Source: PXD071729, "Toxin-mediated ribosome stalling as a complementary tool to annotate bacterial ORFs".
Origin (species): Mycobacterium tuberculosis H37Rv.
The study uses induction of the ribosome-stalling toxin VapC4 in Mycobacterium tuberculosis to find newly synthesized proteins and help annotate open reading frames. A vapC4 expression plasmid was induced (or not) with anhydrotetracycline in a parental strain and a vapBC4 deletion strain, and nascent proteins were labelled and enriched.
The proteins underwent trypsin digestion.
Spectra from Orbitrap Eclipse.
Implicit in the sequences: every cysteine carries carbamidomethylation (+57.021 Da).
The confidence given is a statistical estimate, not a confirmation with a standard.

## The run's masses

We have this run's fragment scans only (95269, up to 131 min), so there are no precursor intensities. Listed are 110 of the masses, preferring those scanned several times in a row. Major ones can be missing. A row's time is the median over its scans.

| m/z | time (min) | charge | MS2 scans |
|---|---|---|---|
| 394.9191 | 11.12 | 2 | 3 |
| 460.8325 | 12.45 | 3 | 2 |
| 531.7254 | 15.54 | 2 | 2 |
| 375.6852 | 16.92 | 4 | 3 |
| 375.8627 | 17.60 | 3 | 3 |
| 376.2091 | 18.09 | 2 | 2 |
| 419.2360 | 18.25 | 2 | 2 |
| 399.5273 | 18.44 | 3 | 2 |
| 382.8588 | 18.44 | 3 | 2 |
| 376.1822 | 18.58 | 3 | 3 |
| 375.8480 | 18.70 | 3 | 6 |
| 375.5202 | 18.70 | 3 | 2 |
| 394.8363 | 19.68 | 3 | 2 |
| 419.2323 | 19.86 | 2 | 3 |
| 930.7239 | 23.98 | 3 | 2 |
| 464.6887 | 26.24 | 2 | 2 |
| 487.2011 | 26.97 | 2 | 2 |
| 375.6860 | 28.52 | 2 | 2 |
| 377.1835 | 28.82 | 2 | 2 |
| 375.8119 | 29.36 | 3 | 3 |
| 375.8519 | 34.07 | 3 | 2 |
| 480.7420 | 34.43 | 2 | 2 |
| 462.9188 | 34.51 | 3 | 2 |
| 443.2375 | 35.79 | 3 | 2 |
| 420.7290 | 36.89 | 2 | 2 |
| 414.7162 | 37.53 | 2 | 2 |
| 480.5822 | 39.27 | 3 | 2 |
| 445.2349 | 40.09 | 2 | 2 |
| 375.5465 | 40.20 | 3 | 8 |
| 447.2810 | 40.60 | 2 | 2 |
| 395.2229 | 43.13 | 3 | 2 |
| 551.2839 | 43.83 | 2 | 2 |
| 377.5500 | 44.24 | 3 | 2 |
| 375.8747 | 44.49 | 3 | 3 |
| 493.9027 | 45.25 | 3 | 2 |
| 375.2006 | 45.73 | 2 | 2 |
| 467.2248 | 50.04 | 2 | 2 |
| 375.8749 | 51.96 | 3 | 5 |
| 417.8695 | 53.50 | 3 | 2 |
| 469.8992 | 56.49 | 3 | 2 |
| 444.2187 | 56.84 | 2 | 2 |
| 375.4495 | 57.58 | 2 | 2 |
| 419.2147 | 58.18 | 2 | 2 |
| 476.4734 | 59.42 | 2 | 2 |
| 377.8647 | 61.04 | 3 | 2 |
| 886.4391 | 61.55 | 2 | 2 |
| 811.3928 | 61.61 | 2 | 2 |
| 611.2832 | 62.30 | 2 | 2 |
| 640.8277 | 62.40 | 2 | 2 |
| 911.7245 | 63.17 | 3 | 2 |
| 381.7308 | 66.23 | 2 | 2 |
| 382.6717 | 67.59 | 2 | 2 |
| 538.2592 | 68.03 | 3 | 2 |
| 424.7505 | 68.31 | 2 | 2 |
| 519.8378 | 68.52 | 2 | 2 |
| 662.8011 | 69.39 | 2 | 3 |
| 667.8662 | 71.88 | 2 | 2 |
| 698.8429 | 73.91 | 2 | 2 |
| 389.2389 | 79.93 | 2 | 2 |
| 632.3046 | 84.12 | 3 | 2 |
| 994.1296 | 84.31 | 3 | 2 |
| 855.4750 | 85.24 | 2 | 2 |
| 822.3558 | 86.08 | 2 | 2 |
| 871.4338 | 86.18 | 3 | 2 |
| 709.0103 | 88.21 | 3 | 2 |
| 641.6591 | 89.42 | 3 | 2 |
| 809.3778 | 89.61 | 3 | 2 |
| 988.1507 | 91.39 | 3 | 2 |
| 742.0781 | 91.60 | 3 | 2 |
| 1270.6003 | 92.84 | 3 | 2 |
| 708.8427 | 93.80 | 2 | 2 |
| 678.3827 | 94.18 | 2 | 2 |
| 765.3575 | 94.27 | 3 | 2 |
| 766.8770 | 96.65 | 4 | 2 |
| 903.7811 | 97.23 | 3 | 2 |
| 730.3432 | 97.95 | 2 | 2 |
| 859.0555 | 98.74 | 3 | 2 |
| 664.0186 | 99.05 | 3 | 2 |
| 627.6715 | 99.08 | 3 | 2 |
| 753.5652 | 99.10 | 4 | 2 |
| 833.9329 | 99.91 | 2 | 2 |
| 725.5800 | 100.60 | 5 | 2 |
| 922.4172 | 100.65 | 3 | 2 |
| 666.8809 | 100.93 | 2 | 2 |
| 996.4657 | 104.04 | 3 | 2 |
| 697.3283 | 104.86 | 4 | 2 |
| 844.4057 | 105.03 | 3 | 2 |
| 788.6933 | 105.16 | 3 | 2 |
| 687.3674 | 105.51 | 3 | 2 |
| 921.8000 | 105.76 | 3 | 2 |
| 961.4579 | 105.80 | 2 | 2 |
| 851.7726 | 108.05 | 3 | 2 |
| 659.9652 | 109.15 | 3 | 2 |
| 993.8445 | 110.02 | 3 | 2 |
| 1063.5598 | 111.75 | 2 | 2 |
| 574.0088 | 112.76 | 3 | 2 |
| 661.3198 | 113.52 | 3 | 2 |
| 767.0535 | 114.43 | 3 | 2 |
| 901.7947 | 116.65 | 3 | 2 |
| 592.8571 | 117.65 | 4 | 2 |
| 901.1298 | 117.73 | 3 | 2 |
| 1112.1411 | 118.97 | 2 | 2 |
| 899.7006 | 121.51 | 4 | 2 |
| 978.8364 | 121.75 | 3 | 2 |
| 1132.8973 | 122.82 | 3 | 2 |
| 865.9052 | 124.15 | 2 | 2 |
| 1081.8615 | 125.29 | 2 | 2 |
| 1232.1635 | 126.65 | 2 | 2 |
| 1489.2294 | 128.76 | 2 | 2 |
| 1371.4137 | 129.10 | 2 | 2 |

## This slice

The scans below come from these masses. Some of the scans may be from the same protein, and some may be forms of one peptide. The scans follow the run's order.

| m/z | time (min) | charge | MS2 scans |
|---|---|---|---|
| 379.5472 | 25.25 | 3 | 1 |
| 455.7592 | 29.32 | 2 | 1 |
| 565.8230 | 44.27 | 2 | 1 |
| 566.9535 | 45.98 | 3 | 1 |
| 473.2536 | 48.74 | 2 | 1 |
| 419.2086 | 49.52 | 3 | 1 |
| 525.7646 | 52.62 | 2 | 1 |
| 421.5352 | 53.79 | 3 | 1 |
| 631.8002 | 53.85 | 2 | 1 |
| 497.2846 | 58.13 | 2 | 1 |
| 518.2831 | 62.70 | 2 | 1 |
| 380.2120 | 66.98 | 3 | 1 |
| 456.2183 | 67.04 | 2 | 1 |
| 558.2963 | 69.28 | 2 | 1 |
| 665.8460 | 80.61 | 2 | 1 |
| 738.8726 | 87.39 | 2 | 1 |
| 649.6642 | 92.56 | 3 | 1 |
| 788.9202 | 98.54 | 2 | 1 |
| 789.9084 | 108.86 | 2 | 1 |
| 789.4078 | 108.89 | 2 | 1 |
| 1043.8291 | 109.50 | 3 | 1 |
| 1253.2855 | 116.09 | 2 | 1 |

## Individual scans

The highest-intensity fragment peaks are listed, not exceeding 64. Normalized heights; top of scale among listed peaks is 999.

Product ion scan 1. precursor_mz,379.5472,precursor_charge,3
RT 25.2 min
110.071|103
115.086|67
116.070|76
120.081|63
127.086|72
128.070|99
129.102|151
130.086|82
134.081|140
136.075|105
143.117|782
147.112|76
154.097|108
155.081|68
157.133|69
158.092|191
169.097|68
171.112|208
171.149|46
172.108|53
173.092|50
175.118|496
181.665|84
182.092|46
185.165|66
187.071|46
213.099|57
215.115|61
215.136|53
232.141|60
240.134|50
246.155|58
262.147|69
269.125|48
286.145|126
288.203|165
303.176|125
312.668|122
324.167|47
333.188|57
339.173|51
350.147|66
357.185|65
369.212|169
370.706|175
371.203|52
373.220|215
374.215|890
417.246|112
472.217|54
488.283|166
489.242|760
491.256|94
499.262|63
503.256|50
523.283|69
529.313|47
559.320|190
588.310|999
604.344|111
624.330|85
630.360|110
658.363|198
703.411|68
ID: VATRRYSGAR, 55% / anything else, 45%
From: Uncharacterized protein (ERS007739_05619, A0A916PDT7), if the peptide is right
Peaks accounted for:
ion	m/z
y1	175.12
y2	246.16
y3	303.18
b2	171.11
b6++	374.22
y1-NH3	158.09
a2	143.12
imm(Y)	136.08

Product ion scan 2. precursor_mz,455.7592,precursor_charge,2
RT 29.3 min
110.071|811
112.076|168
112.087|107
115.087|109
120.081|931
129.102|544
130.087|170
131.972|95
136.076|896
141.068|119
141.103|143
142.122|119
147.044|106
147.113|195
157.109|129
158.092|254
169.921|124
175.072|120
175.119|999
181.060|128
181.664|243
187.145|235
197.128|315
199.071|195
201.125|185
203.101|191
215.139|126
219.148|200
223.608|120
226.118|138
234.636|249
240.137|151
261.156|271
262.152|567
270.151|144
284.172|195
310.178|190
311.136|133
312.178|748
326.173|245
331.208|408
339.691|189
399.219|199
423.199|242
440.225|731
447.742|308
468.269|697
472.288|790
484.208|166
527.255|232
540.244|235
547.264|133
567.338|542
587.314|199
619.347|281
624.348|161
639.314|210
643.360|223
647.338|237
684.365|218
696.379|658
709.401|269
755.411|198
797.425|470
ID: LTEVHGVR, 99%
From: HTH-type transcriptional regulator RamB (ramB, P9WMI1)
Peaks accounted for:
ion	m/z
y1	175.12
y3	331.21
y4	468.27
y4++	234.64
y5	567.34
y5++	284.17
y6	696.38
y7	797.43
y7++	399.22
b2	215.14
y1-H2O	157.11
y1-NH3	158.09
y6-H2O++	339.69
b2-H2O	197.13
b3-H2O	326.17
a2	187.15
EVHG internal	423.20
imm(H)	110.07
imm(R-NH3)	112.09
Probably co-isolated: RAPDSPLR (2+, m/z 456.26): b4 440.23, y4 472.29, b5 527.26, y5 587.31, y6 684.37

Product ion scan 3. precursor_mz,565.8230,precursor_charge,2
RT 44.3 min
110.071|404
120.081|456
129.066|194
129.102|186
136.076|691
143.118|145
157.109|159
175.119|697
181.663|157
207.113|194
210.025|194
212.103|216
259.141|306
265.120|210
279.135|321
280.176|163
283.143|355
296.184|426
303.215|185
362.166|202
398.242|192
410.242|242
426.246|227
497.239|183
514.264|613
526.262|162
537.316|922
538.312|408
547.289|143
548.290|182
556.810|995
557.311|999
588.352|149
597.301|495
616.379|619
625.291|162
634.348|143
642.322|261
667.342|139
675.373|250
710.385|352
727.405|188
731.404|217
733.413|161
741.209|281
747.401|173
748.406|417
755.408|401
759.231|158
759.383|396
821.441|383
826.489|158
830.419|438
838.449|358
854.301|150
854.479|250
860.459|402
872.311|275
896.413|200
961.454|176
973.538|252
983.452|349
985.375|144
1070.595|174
ID: RLEDAGLVTR at M+1, 99%
From: Conserved protein (Rv2327, P71885)
Peaks accounted for:
ion	m/z
y1	175.12
y6	616.38
y7	731.40
y8	860.46
y9	973.54
b4	514.26
b6	642.32
b7	755.41
b8	854.48
y1-H2O	157.11
y2-NH3	259.14
b4-NH3	497.24
b6-NH3	625.29
prec-NH3++	556.81
prec-NH3++ 13C	557.31

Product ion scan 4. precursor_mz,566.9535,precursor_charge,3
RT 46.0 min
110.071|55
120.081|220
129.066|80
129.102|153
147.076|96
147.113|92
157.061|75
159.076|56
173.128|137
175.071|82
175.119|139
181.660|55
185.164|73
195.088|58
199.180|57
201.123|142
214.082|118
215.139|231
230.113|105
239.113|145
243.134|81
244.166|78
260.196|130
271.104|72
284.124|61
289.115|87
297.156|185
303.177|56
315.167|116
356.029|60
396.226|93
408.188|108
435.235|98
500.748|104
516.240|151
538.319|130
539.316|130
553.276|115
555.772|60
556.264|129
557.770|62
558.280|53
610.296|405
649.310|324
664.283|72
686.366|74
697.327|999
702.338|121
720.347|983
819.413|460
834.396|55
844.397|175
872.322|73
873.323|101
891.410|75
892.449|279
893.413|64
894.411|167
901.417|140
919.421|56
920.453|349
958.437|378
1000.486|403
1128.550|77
ID: LETGAVQPTTHEPYR, 90%
From: Arylamine N-acetyltransferase (nat, P9WJI5)
Peaks accounted for:
ion	m/z
y1	175.12
y3	435.24
y8	1000.49
y8++	500.75
y9	1128.55
b2	243.13
y9-H2O++	555.77
y9-NH3++	556.26
y13-NH3++	720.35
a2	215.14
TGA internal	230.11
AVQP internal	396.23
imm(H)	110.07
Probably co-isolated: GGVTVATNMAGR (2+, m/z 567.29): y3 303.18, b4 315.17, y6 649.31, y8 819.41

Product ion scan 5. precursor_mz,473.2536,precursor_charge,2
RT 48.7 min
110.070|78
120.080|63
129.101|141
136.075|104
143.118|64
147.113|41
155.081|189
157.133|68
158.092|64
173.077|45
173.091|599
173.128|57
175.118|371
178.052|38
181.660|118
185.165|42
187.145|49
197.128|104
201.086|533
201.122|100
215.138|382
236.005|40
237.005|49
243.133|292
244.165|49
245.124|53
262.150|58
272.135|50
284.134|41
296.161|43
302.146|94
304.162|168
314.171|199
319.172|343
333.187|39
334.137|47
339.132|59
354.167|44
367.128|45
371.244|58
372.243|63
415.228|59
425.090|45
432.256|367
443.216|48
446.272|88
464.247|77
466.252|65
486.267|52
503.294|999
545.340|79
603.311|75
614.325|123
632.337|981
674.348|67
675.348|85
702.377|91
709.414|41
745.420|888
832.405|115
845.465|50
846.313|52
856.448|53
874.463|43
ID: AELEALGSR, 99%
From: Possible acyl-CoA dehydrogenase FadE36 (fadE36, O69727)
Peaks accounted for:
ion	m/z
y1	175.12
y2	262.15
y3	319.17
y4	432.26
y5	503.29
y6	632.34
y7	745.42
y8	874.46
b2	201.09
b3	314.17
b4	443.22
y1-NH3	158.09
y2-NH3	245.12
y3-NH3	302.15
y4-NH3	415.23
y5-NH3	486.27
y6-H2O	614.33
y8-H2O	856.45
b3-H2O	296.16
a2	173.09
prec-H2O++	464.25
EL-CO internal	215.14
EL internal	243.13

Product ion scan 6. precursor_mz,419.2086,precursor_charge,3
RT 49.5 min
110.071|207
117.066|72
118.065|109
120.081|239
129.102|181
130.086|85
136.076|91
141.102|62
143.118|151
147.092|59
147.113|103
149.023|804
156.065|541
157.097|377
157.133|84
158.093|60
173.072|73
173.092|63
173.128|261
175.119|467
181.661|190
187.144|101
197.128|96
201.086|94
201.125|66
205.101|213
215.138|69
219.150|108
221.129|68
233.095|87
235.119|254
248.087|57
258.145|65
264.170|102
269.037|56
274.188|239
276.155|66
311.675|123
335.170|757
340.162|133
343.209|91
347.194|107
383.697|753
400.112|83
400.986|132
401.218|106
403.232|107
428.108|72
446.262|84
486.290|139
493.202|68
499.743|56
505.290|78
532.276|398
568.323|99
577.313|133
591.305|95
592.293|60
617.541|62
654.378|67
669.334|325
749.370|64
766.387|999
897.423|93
ID: GSITMPHEEVR, 99%
From: HTH-type transcriptional regulator RamB (ramB, P9WMI1)
Peaks accounted for:
ion	m/z
y1	175.12
y2	274.19
y3	403.23
y4	532.28
y5	669.33
y5++	335.17
y6	766.39
y6++	383.70
y7	897.42
y8++	499.74
b3	258.15
y1-NH3	158.09
a2	117.07
SI-CO internal	173.13
IT-CO internal	187.14
IT-H2O internal	197.13
SI internal	201.13
TM-CO internal	205.10
IT internal	215.14
TM internal	233.10
PH internal	235.12
PHEE internal	493.20
imm(H)	110.07

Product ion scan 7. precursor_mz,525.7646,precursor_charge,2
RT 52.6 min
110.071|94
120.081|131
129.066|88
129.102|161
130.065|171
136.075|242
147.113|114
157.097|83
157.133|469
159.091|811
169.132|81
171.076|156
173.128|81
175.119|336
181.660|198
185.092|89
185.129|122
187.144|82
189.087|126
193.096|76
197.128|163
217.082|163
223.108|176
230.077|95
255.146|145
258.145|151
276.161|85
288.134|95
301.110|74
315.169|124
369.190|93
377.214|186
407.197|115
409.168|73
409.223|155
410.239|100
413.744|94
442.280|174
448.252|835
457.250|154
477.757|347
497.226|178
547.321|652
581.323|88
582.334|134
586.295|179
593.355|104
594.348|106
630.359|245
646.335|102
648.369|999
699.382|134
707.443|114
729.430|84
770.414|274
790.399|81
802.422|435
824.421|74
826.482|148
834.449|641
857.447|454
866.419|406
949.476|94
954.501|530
ID: TDWTVATTR, 99%
From: Probable peptidase (Rv0457c, O07178)
Peaks accounted for:
ion	m/z
y1	175.12
y3	377.21
y4	448.25
y5	547.32
y6	648.37
y7	834.45
y8	949.48
b2	217.08
y6-H2O	630.36
a2	189.09
imm(W)	159.09

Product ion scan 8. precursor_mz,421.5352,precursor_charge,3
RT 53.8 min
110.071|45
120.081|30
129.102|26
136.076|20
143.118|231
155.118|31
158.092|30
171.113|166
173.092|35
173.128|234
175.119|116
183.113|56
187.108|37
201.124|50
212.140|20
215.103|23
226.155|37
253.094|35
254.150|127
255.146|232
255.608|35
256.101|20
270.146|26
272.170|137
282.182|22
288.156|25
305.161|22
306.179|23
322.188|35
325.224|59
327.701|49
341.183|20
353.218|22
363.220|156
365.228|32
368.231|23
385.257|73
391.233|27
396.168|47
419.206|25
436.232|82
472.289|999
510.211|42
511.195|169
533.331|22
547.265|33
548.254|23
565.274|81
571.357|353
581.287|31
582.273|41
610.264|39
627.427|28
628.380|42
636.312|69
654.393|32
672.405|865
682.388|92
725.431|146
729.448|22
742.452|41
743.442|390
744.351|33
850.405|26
ID: QFHDVAENFR, 99%
From: HTH-type transcriptional regulator RamB (ramB, P9WMI1)
Peaks accounted for:
ion	m/z
y1	175.12
y2	322.19
y3	436.23
y4	565.27
y5	636.31
y7	850.41
y1-NH3	158.09
y2-NH3	305.16
y3-NH3	419.21
y4-H2O	547.27
b3-NH3	396.17
b4-H2O	510.21
b4-NH3	511.20
b4-H2O++	255.61
b4-NH3++	256.10
b5-NH3	610.26
imm(H)	110.07
imm(F)	120.08

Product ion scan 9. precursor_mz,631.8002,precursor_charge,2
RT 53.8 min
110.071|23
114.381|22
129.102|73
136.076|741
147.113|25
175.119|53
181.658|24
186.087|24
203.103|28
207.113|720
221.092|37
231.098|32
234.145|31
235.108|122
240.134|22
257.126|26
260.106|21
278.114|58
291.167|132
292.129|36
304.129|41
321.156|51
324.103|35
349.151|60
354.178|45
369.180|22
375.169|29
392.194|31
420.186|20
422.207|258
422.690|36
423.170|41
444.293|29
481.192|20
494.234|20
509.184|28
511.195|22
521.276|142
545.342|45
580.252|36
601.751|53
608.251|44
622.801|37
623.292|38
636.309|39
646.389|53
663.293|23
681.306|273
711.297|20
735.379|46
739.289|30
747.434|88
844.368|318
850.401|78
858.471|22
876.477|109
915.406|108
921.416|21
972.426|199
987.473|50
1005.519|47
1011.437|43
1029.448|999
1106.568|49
Same neutral mass as scan 8, in a different charge state and at about the same time. Recurring here: that scan's y1, y5 and y7.
ID: QFHDVAENFR, 90%
From: HTH-type transcriptional regulator RamB (ramB, P9WMI1)
Peaks accounted for:
ion	m/z
y1	175.12
y5	636.31
y6	735.38
y7	850.40
y8	987.47
y8++	494.23
b4-NH3	511.20
b6-NH3	681.31
prec-H2O++	622.80
prec-NH3++	623.29
imm(H)	110.07
Probably co-isolated: AYGGAYCVMGSK (2+, m/z 632.28): y1 147.11, y2 234.15, b2 235.11, y3 291.17, b3 292.13, b4 349.15, b5 420.19, y4 422.21, y5 521.28, y7 844.37, y8 915.41, y9 972.43, y10 1029.45

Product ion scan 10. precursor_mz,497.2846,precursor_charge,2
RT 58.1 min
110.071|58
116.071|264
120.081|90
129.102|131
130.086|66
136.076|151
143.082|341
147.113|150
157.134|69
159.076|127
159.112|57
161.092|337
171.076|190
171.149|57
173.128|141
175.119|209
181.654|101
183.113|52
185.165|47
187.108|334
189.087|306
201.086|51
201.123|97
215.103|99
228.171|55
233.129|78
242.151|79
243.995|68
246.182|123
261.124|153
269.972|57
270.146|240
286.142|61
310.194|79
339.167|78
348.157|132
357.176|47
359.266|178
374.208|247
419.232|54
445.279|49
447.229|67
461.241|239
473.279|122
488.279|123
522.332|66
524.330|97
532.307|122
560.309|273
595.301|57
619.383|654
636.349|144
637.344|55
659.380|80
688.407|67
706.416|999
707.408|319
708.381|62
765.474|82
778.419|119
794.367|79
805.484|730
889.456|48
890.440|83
ID: STVSPYLVK, 99%
From: HTH-type transcriptional regulator RamB (ramB, P9WMI1)
Peaks accounted for:
ion	m/z
y1	147.11
y2	246.18
y3	359.27
y4	522.33
y5	619.38
y5++	310.19
y6	706.42
y7	805.48
b2	189.09
y1-H2O	129.10
y1-NH3	130.09
y2-H2O	228.17
y6-H2O	688.41
b2-H2O	171.08
b3-H2O	270.15
b4-H2O	357.18
a2	161.09
prec-H2O++	488.28
VS-CO internal	159.11
TV-CO internal	173.13
TV-H2O internal	183.11
VS internal	187.11
TV internal	201.12
PY-CO internal	233.13
PY internal	261.12
SPY internal	348.16
PYL internal	374.21
SPYL internal	461.24
PYLV internal	473.28
imm(Y)	136.08

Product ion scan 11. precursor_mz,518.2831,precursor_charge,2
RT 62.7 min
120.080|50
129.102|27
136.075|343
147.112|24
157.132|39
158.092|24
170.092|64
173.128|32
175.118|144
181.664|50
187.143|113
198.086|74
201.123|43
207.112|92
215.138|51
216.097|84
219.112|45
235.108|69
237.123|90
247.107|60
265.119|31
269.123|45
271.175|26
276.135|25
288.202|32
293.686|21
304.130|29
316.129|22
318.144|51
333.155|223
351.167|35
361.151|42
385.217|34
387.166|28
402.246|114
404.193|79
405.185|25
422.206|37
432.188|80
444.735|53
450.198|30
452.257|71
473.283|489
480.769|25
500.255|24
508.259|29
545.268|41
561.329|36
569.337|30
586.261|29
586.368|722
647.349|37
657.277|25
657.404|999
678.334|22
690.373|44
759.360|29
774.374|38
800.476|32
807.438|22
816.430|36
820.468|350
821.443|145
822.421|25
ID: GGTYALANIR, 99%
From: Probable peptidase (Rv0457c, O07178)
Peaks accounted for:
ion	m/z
y1	175.12
y2	288.20
y3	402.25
y4	473.28
y5	586.37
y5++	293.69
y6	657.40
y7	820.47
b3	216.10
b5	450.20
y1-NH3	158.09
y2-NH3	271.18
y3-NH3	385.22
y5-NH3	569.34
y8-H2O++	452.26
y9-H2O++	480.77
b3-H2O	198.09
b4-H2O	361.15
b5-H2O	432.19
b6-H2O	545.27
a5	422.21
YA-CO internal	207.11
YA internal	235.11
TY-CO internal	237.12
TY-H2O internal	247.11
TY internal	265.12
imm(Y)	136.08

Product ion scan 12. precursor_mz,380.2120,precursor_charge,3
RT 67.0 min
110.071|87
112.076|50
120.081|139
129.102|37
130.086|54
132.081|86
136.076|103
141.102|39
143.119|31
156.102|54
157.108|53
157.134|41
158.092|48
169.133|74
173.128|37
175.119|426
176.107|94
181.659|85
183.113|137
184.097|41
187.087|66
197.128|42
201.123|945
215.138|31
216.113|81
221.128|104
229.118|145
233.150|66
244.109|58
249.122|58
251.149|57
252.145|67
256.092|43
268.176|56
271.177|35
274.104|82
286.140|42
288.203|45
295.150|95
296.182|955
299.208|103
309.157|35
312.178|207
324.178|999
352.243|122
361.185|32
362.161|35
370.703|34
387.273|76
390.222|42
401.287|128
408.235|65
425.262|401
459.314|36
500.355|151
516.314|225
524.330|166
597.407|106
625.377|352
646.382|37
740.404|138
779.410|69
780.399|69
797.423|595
ID: IDLGDTVLHR, 99%
From: HTH-type transcriptional regulator RamB (ramB, P9WMI1)
Peaks accounted for:
ion	m/z
y1	175.12
y2	312.18
y3	425.26
y4	524.33
y5	625.38
y6	740.40
y6++	370.70
y7	797.42
b2	229.12
y1-H2O	157.11
y1-NH3	158.09
y2-NH3	295.15
y3-NH3	408.24
y7-H2O	779.41
y7-NH3	780.40
a2	201.12
LH internal	251.15
GDT-H2O internal	256.09
GDT internal	274.10
DLG internal	286.14
imm(H)	110.07

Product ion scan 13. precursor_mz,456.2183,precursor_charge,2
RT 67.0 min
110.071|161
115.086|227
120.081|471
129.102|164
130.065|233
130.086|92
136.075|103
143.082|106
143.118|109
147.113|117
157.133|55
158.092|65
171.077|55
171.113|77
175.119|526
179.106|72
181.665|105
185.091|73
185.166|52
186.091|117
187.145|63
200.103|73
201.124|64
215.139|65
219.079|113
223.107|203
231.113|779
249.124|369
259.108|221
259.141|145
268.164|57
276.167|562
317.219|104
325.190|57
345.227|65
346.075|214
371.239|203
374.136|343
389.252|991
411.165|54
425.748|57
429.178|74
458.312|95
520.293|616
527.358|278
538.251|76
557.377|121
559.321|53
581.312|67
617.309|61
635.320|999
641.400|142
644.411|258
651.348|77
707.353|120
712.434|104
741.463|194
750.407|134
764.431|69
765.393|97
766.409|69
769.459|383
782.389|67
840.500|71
ID: EFDMLTR, 99%
From: Probable peptidase (Rv0457c, O07178)
Peaks accounted for:
ion	m/z
y1	175.12
y2	276.17
y3	389.25
y4	520.29
y5	635.32
y6	782.39
y1-NH3	158.09
y2-NH3	259.14
y3-H2O	371.24
y5-H2O	617.31
b2-H2O	259.11
b3-H2O	374.14
a2	249.12
LT-CO internal	187.15
LT internal	215.14
imm(F)	120.08

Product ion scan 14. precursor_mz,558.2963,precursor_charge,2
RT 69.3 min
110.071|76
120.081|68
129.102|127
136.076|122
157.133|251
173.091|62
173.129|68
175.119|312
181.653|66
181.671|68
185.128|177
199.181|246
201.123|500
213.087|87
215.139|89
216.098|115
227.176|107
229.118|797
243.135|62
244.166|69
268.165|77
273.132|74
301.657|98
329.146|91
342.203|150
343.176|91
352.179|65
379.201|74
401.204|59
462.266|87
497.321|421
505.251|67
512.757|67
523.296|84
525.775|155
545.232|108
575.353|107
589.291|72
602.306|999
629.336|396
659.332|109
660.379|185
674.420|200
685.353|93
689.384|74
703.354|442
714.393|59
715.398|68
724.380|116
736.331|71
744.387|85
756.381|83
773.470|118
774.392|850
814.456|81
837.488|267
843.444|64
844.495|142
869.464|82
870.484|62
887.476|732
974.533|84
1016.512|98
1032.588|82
ID: VEIATPGSWR, 99%
From: Probable peptidase (Rv0457c, O07178)
Peaks accounted for:
ion	m/z
y1	175.12
y4	505.25
y5	602.31
y5++	301.66
y6	703.35
y6++	352.18
y7	774.39
y8	887.48
y9	1016.51
b2	229.12
b3	342.20
y6-H2O++	343.18
y7-H2O	756.38
y8-H2O	869.46
a2	201.12
IA-CO internal	157.13
AT internal	173.09
IA internal	185.13
EI-CO internal	215.14
EI internal	243.14

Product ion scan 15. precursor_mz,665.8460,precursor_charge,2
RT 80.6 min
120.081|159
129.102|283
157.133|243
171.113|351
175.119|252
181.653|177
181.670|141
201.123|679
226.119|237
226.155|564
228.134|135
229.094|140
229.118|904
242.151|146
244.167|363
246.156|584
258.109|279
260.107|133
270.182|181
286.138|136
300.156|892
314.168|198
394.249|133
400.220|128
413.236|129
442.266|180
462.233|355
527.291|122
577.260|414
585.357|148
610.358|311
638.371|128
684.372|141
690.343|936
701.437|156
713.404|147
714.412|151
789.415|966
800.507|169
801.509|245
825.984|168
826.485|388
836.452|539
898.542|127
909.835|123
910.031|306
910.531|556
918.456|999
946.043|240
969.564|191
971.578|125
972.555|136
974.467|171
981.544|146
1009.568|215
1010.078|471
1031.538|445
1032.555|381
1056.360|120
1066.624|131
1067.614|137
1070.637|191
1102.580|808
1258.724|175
ID: VEALEVLDTDAR, 99%
From: Probable peptidase (Rv0457c, O07178)
Peaks accounted for:
ion	m/z
y1	175.12
y2	246.16
y4	462.23
y5	577.26
y6	690.34
y7	789.42
y8	918.46
y9	1031.54
y10	1102.58
b2	229.12
b3	300.16
b4	413.24
a2	201.12

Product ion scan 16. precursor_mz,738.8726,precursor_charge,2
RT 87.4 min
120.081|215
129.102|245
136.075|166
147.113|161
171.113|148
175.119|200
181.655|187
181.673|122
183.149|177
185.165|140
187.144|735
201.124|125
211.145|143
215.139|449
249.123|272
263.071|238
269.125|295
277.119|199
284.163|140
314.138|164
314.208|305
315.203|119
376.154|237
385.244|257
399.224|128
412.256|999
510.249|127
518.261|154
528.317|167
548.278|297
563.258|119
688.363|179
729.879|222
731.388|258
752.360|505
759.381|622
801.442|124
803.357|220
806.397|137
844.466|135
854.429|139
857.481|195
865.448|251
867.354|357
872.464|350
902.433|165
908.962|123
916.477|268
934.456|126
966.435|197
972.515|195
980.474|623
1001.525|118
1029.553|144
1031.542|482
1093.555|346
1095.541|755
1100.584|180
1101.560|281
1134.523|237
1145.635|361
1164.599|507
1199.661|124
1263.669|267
ID: EFVEDGFQLPPAK, 99%
From: Probable peptidase (Rv0457c, O07178)
Peaks accounted for:
ion	m/z
y1	147.11
y3	315.20
y4	412.26
y8	857.48
y9	972.52
y10	1101.56
b2	277.12
y1-H2O	129.10
y2-NH3	201.12
a2	249.12
imm(F)	120.08
Probably co-isolated: TIVALDLGSM[Oxidation]VAGSK (2+, m/z 739.40): b2 215.14, b3 314.21, b4 385.24, y8 752.36, y9 865.45, y10 980.47, y11 1093.56, y12 1164.60, y13 1263.67

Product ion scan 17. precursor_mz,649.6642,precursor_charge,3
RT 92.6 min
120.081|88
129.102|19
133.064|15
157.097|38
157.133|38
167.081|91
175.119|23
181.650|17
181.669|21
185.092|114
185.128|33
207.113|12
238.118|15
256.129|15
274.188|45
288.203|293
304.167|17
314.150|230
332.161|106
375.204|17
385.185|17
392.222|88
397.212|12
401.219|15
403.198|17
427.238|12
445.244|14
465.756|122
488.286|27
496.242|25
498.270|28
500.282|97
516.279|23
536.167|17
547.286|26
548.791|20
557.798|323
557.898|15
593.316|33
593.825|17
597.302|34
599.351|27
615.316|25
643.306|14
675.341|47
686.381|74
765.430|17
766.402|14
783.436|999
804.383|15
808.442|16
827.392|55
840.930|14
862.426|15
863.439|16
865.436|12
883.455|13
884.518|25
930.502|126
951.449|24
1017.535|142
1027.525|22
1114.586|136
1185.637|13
ID: GKPLADAETIFEGAGTDVR, 90%
From: Probable peptidase (Rv0457c, O07178)
Peaks accounted for:
ion	m/z
y1	175.12
y2	274.19
y5	547.29
y7	675.34
y8	804.38
y9	951.45
b9	883.46
b9-H2O	865.44
imm(F)	120.08
Probably co-isolated: IAPSFPSVPDLR (2+, m/z 649.86): b2 185.13, y2 288.20, y4 500.28, b5 516.28, y5 599.35, y6 686.38, y7 783.44, y8 930.50, y9 1017.54, y10 1114.59

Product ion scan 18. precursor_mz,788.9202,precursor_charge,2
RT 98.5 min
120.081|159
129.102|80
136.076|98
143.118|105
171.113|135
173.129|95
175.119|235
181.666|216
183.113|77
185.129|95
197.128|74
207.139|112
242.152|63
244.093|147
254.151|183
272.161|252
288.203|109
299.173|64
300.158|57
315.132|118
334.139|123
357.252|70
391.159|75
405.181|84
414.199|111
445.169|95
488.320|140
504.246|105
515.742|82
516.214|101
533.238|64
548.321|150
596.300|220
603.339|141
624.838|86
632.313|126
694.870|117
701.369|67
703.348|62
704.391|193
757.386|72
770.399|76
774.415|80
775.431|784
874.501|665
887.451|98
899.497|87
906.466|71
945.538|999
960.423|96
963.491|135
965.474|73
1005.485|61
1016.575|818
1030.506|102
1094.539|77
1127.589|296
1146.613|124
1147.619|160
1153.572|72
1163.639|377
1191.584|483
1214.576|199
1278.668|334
ID: VAQDFAAVATDLVTR, 99%
From: Probable peptidase (Rv0457c, O07178)
Peaks accounted for:
ion	m/z
y1	175.12
y4	488.32
y6	704.39
y7	775.43
y8	874.50
y9	945.54
y10	1016.58
y11	1163.64
y12	1278.67
b2	171.11
b3	299.17
b4	414.20
b7	703.35
y11-NH3	1146.61
y13-H2O++	694.87
a2	143.12
AAV internal	242.15
QD internal	244.09
VAT-H2O internal	254.15
VAT internal	272.16
AQD internal	315.13
DFA internal	334.14
QDF internal	391.16
DFAA internal	405.18
imm(F)	120.08
y11-NH3 13C	1147.62

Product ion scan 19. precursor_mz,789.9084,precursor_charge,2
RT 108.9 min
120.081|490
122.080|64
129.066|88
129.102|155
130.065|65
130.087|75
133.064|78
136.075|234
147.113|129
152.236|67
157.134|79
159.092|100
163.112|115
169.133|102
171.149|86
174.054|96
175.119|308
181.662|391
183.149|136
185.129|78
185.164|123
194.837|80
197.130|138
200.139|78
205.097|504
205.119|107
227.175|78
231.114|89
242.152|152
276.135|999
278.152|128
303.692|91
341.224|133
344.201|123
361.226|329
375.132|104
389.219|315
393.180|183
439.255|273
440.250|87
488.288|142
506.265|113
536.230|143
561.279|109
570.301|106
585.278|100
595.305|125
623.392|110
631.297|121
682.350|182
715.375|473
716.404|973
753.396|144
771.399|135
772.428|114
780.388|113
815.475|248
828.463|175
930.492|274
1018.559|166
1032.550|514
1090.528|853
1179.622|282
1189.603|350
ID: FGALVCDVPLLDMK at M+1, 99%
From: Probable peptidase (Rv0457c, O07178)
Peaks accounted for:
ion	m/z
y1	147.11
y2	278.15
y3	393.18
y4	506.27
y6	716.40
y7	815.48
y8	930.49
y9	1090.53
y10	1189.60
y10++	595.31
b2	205.10
b3	276.14
b4	389.22
b5	488.29
y1-H2O	129.10
y1-NH3	130.09
a4	361.23
GA internal	129.07
AL-CO internal	157.13
VP-CO internal	169.13
AL internal	185.13
VP internal	197.13
LL internal	227.18
GAL internal	242.15
VCD internal	375.13
PLLD internal	439.26
imm(F)	120.08

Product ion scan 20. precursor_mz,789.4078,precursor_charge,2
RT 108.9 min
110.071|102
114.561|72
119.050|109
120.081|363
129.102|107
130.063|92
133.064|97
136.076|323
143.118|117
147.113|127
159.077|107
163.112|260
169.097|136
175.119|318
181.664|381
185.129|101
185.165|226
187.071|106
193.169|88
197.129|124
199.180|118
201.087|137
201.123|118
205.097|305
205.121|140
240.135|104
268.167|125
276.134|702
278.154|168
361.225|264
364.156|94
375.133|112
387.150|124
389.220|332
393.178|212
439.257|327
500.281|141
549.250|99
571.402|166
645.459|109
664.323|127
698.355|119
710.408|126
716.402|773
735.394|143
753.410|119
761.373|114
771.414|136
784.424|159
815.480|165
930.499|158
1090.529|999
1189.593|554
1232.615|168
ID: FGALVCDVPLLDMK, 99%
From: Probable peptidase (Rv0457c, O07178)
Peaks accounted for:
ion	m/z
y1	147.11
y2	278.15
y3	393.18
y6	716.40
y7	815.48
y8	930.50
y9	1090.53
y10	1189.59
b2	205.10
b3	276.13
b4	389.22
y1-H2O	129.10
a4	361.23
AL internal	185.13
VP internal	197.13
VCD internal	375.13
PLLD internal	439.26
imm(F)	120.08

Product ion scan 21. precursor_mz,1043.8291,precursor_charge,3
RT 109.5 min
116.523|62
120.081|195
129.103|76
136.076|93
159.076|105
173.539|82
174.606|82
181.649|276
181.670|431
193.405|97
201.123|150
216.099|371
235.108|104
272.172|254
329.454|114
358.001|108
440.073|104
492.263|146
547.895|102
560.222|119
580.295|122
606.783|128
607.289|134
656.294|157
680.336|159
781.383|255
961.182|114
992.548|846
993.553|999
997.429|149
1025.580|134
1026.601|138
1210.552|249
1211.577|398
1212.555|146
ID: SQITWEDPDTVLLGTDFGGDSLTTSGYPR at M+1, 60% / anything else, 40%
From: Probable peptidase (Rv0457c, O07178), if the peptide is right
Peaks accounted for:
ion	m/z
y2	272.17
y4	492.26
y6	680.34
y7	781.38
b2	216.10
imm(F)	120.08
imm(Y)	136.08

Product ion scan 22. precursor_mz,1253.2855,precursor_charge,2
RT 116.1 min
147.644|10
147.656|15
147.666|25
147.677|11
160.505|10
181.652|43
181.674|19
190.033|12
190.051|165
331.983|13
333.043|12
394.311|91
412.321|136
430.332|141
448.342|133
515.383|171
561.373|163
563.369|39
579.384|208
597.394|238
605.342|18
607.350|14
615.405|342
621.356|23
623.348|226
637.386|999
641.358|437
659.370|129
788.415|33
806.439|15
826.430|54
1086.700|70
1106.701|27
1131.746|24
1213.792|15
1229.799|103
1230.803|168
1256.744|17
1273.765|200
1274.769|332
ID: no confident match

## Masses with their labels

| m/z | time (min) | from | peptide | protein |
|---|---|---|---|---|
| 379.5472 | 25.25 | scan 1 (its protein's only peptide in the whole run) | VATRRYSGAR (uncertain) | Uncharacterized protein (A0A916PDT7), if the peptide is right (rests on one peptide) |
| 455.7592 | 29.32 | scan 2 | LTEVHGVR | ramB |
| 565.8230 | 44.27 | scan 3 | RLEDAGLVTR at M+1 | Conserved protein (P71885) |
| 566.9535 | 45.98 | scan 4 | LETGAVQPTTHEPYR | nat |
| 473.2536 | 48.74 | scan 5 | AELEALGSR | fadE36 |
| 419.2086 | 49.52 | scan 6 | GSITMPHEEVR | ramB |
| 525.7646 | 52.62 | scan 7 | TDWTVATTR | Probable peptidase (O07178) |
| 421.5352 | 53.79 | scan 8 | QFHDVAENFR | ramB |
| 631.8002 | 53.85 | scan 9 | QFHDVAENFR | ramB |
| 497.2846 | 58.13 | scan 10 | STVSPYLVK | ramB |
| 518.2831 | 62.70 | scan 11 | GGTYALANIR | Probable peptidase (O07178) |
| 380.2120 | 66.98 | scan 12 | IDLGDTVLHR | ramB |
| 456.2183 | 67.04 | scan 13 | EFDMLTR | Probable peptidase (O07178) |
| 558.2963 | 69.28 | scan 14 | VEIATPGSWR | Probable peptidase (O07178) |
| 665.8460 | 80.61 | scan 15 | VEALEVLDTDAR | Probable peptidase (O07178) |
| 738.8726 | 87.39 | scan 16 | EFVEDGFQLPPAK | Probable peptidase (O07178) |
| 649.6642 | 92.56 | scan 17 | GKPLADAETIFEGAGTDVR | Probable peptidase (O07178) |
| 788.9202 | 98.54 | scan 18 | VAQDFAAVATDLVTR | Probable peptidase (O07178) |
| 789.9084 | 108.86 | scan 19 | FGALVCDVPLLDMK at M+1 | Probable peptidase (O07178) |
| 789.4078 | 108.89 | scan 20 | FGALVCDVPLLDMK | Probable peptidase (O07178) |
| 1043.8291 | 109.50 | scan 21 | SQITWEDPDTVLLGTDFGGDSLTTSGYPR at M+1 (uncertain) | Probable peptidase (O07178), if the peptide is right |
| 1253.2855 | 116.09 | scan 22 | unknown | - |

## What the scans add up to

- Scans 2, 6, 8, 9, 10 and 12: 5 peptides of HTH-type transcriptional regulator RamB (ramB, P9WMI1). These scans cover residues 137-147, 186-193, 198-207, 279-288 and 464-472 of its 474 residues.
- Scans 7, 11, 13, 14, 15, 16, 17, 18, 19 and 20: 9 peptides of Probable peptidase (Rv0457c, O07178). These scans cover residues 49-60, 148-167, 204-222, 281-289, 344-353, 474-483, 504-518 and 549-562 of its 673 residues. Scan 21 may belong here too.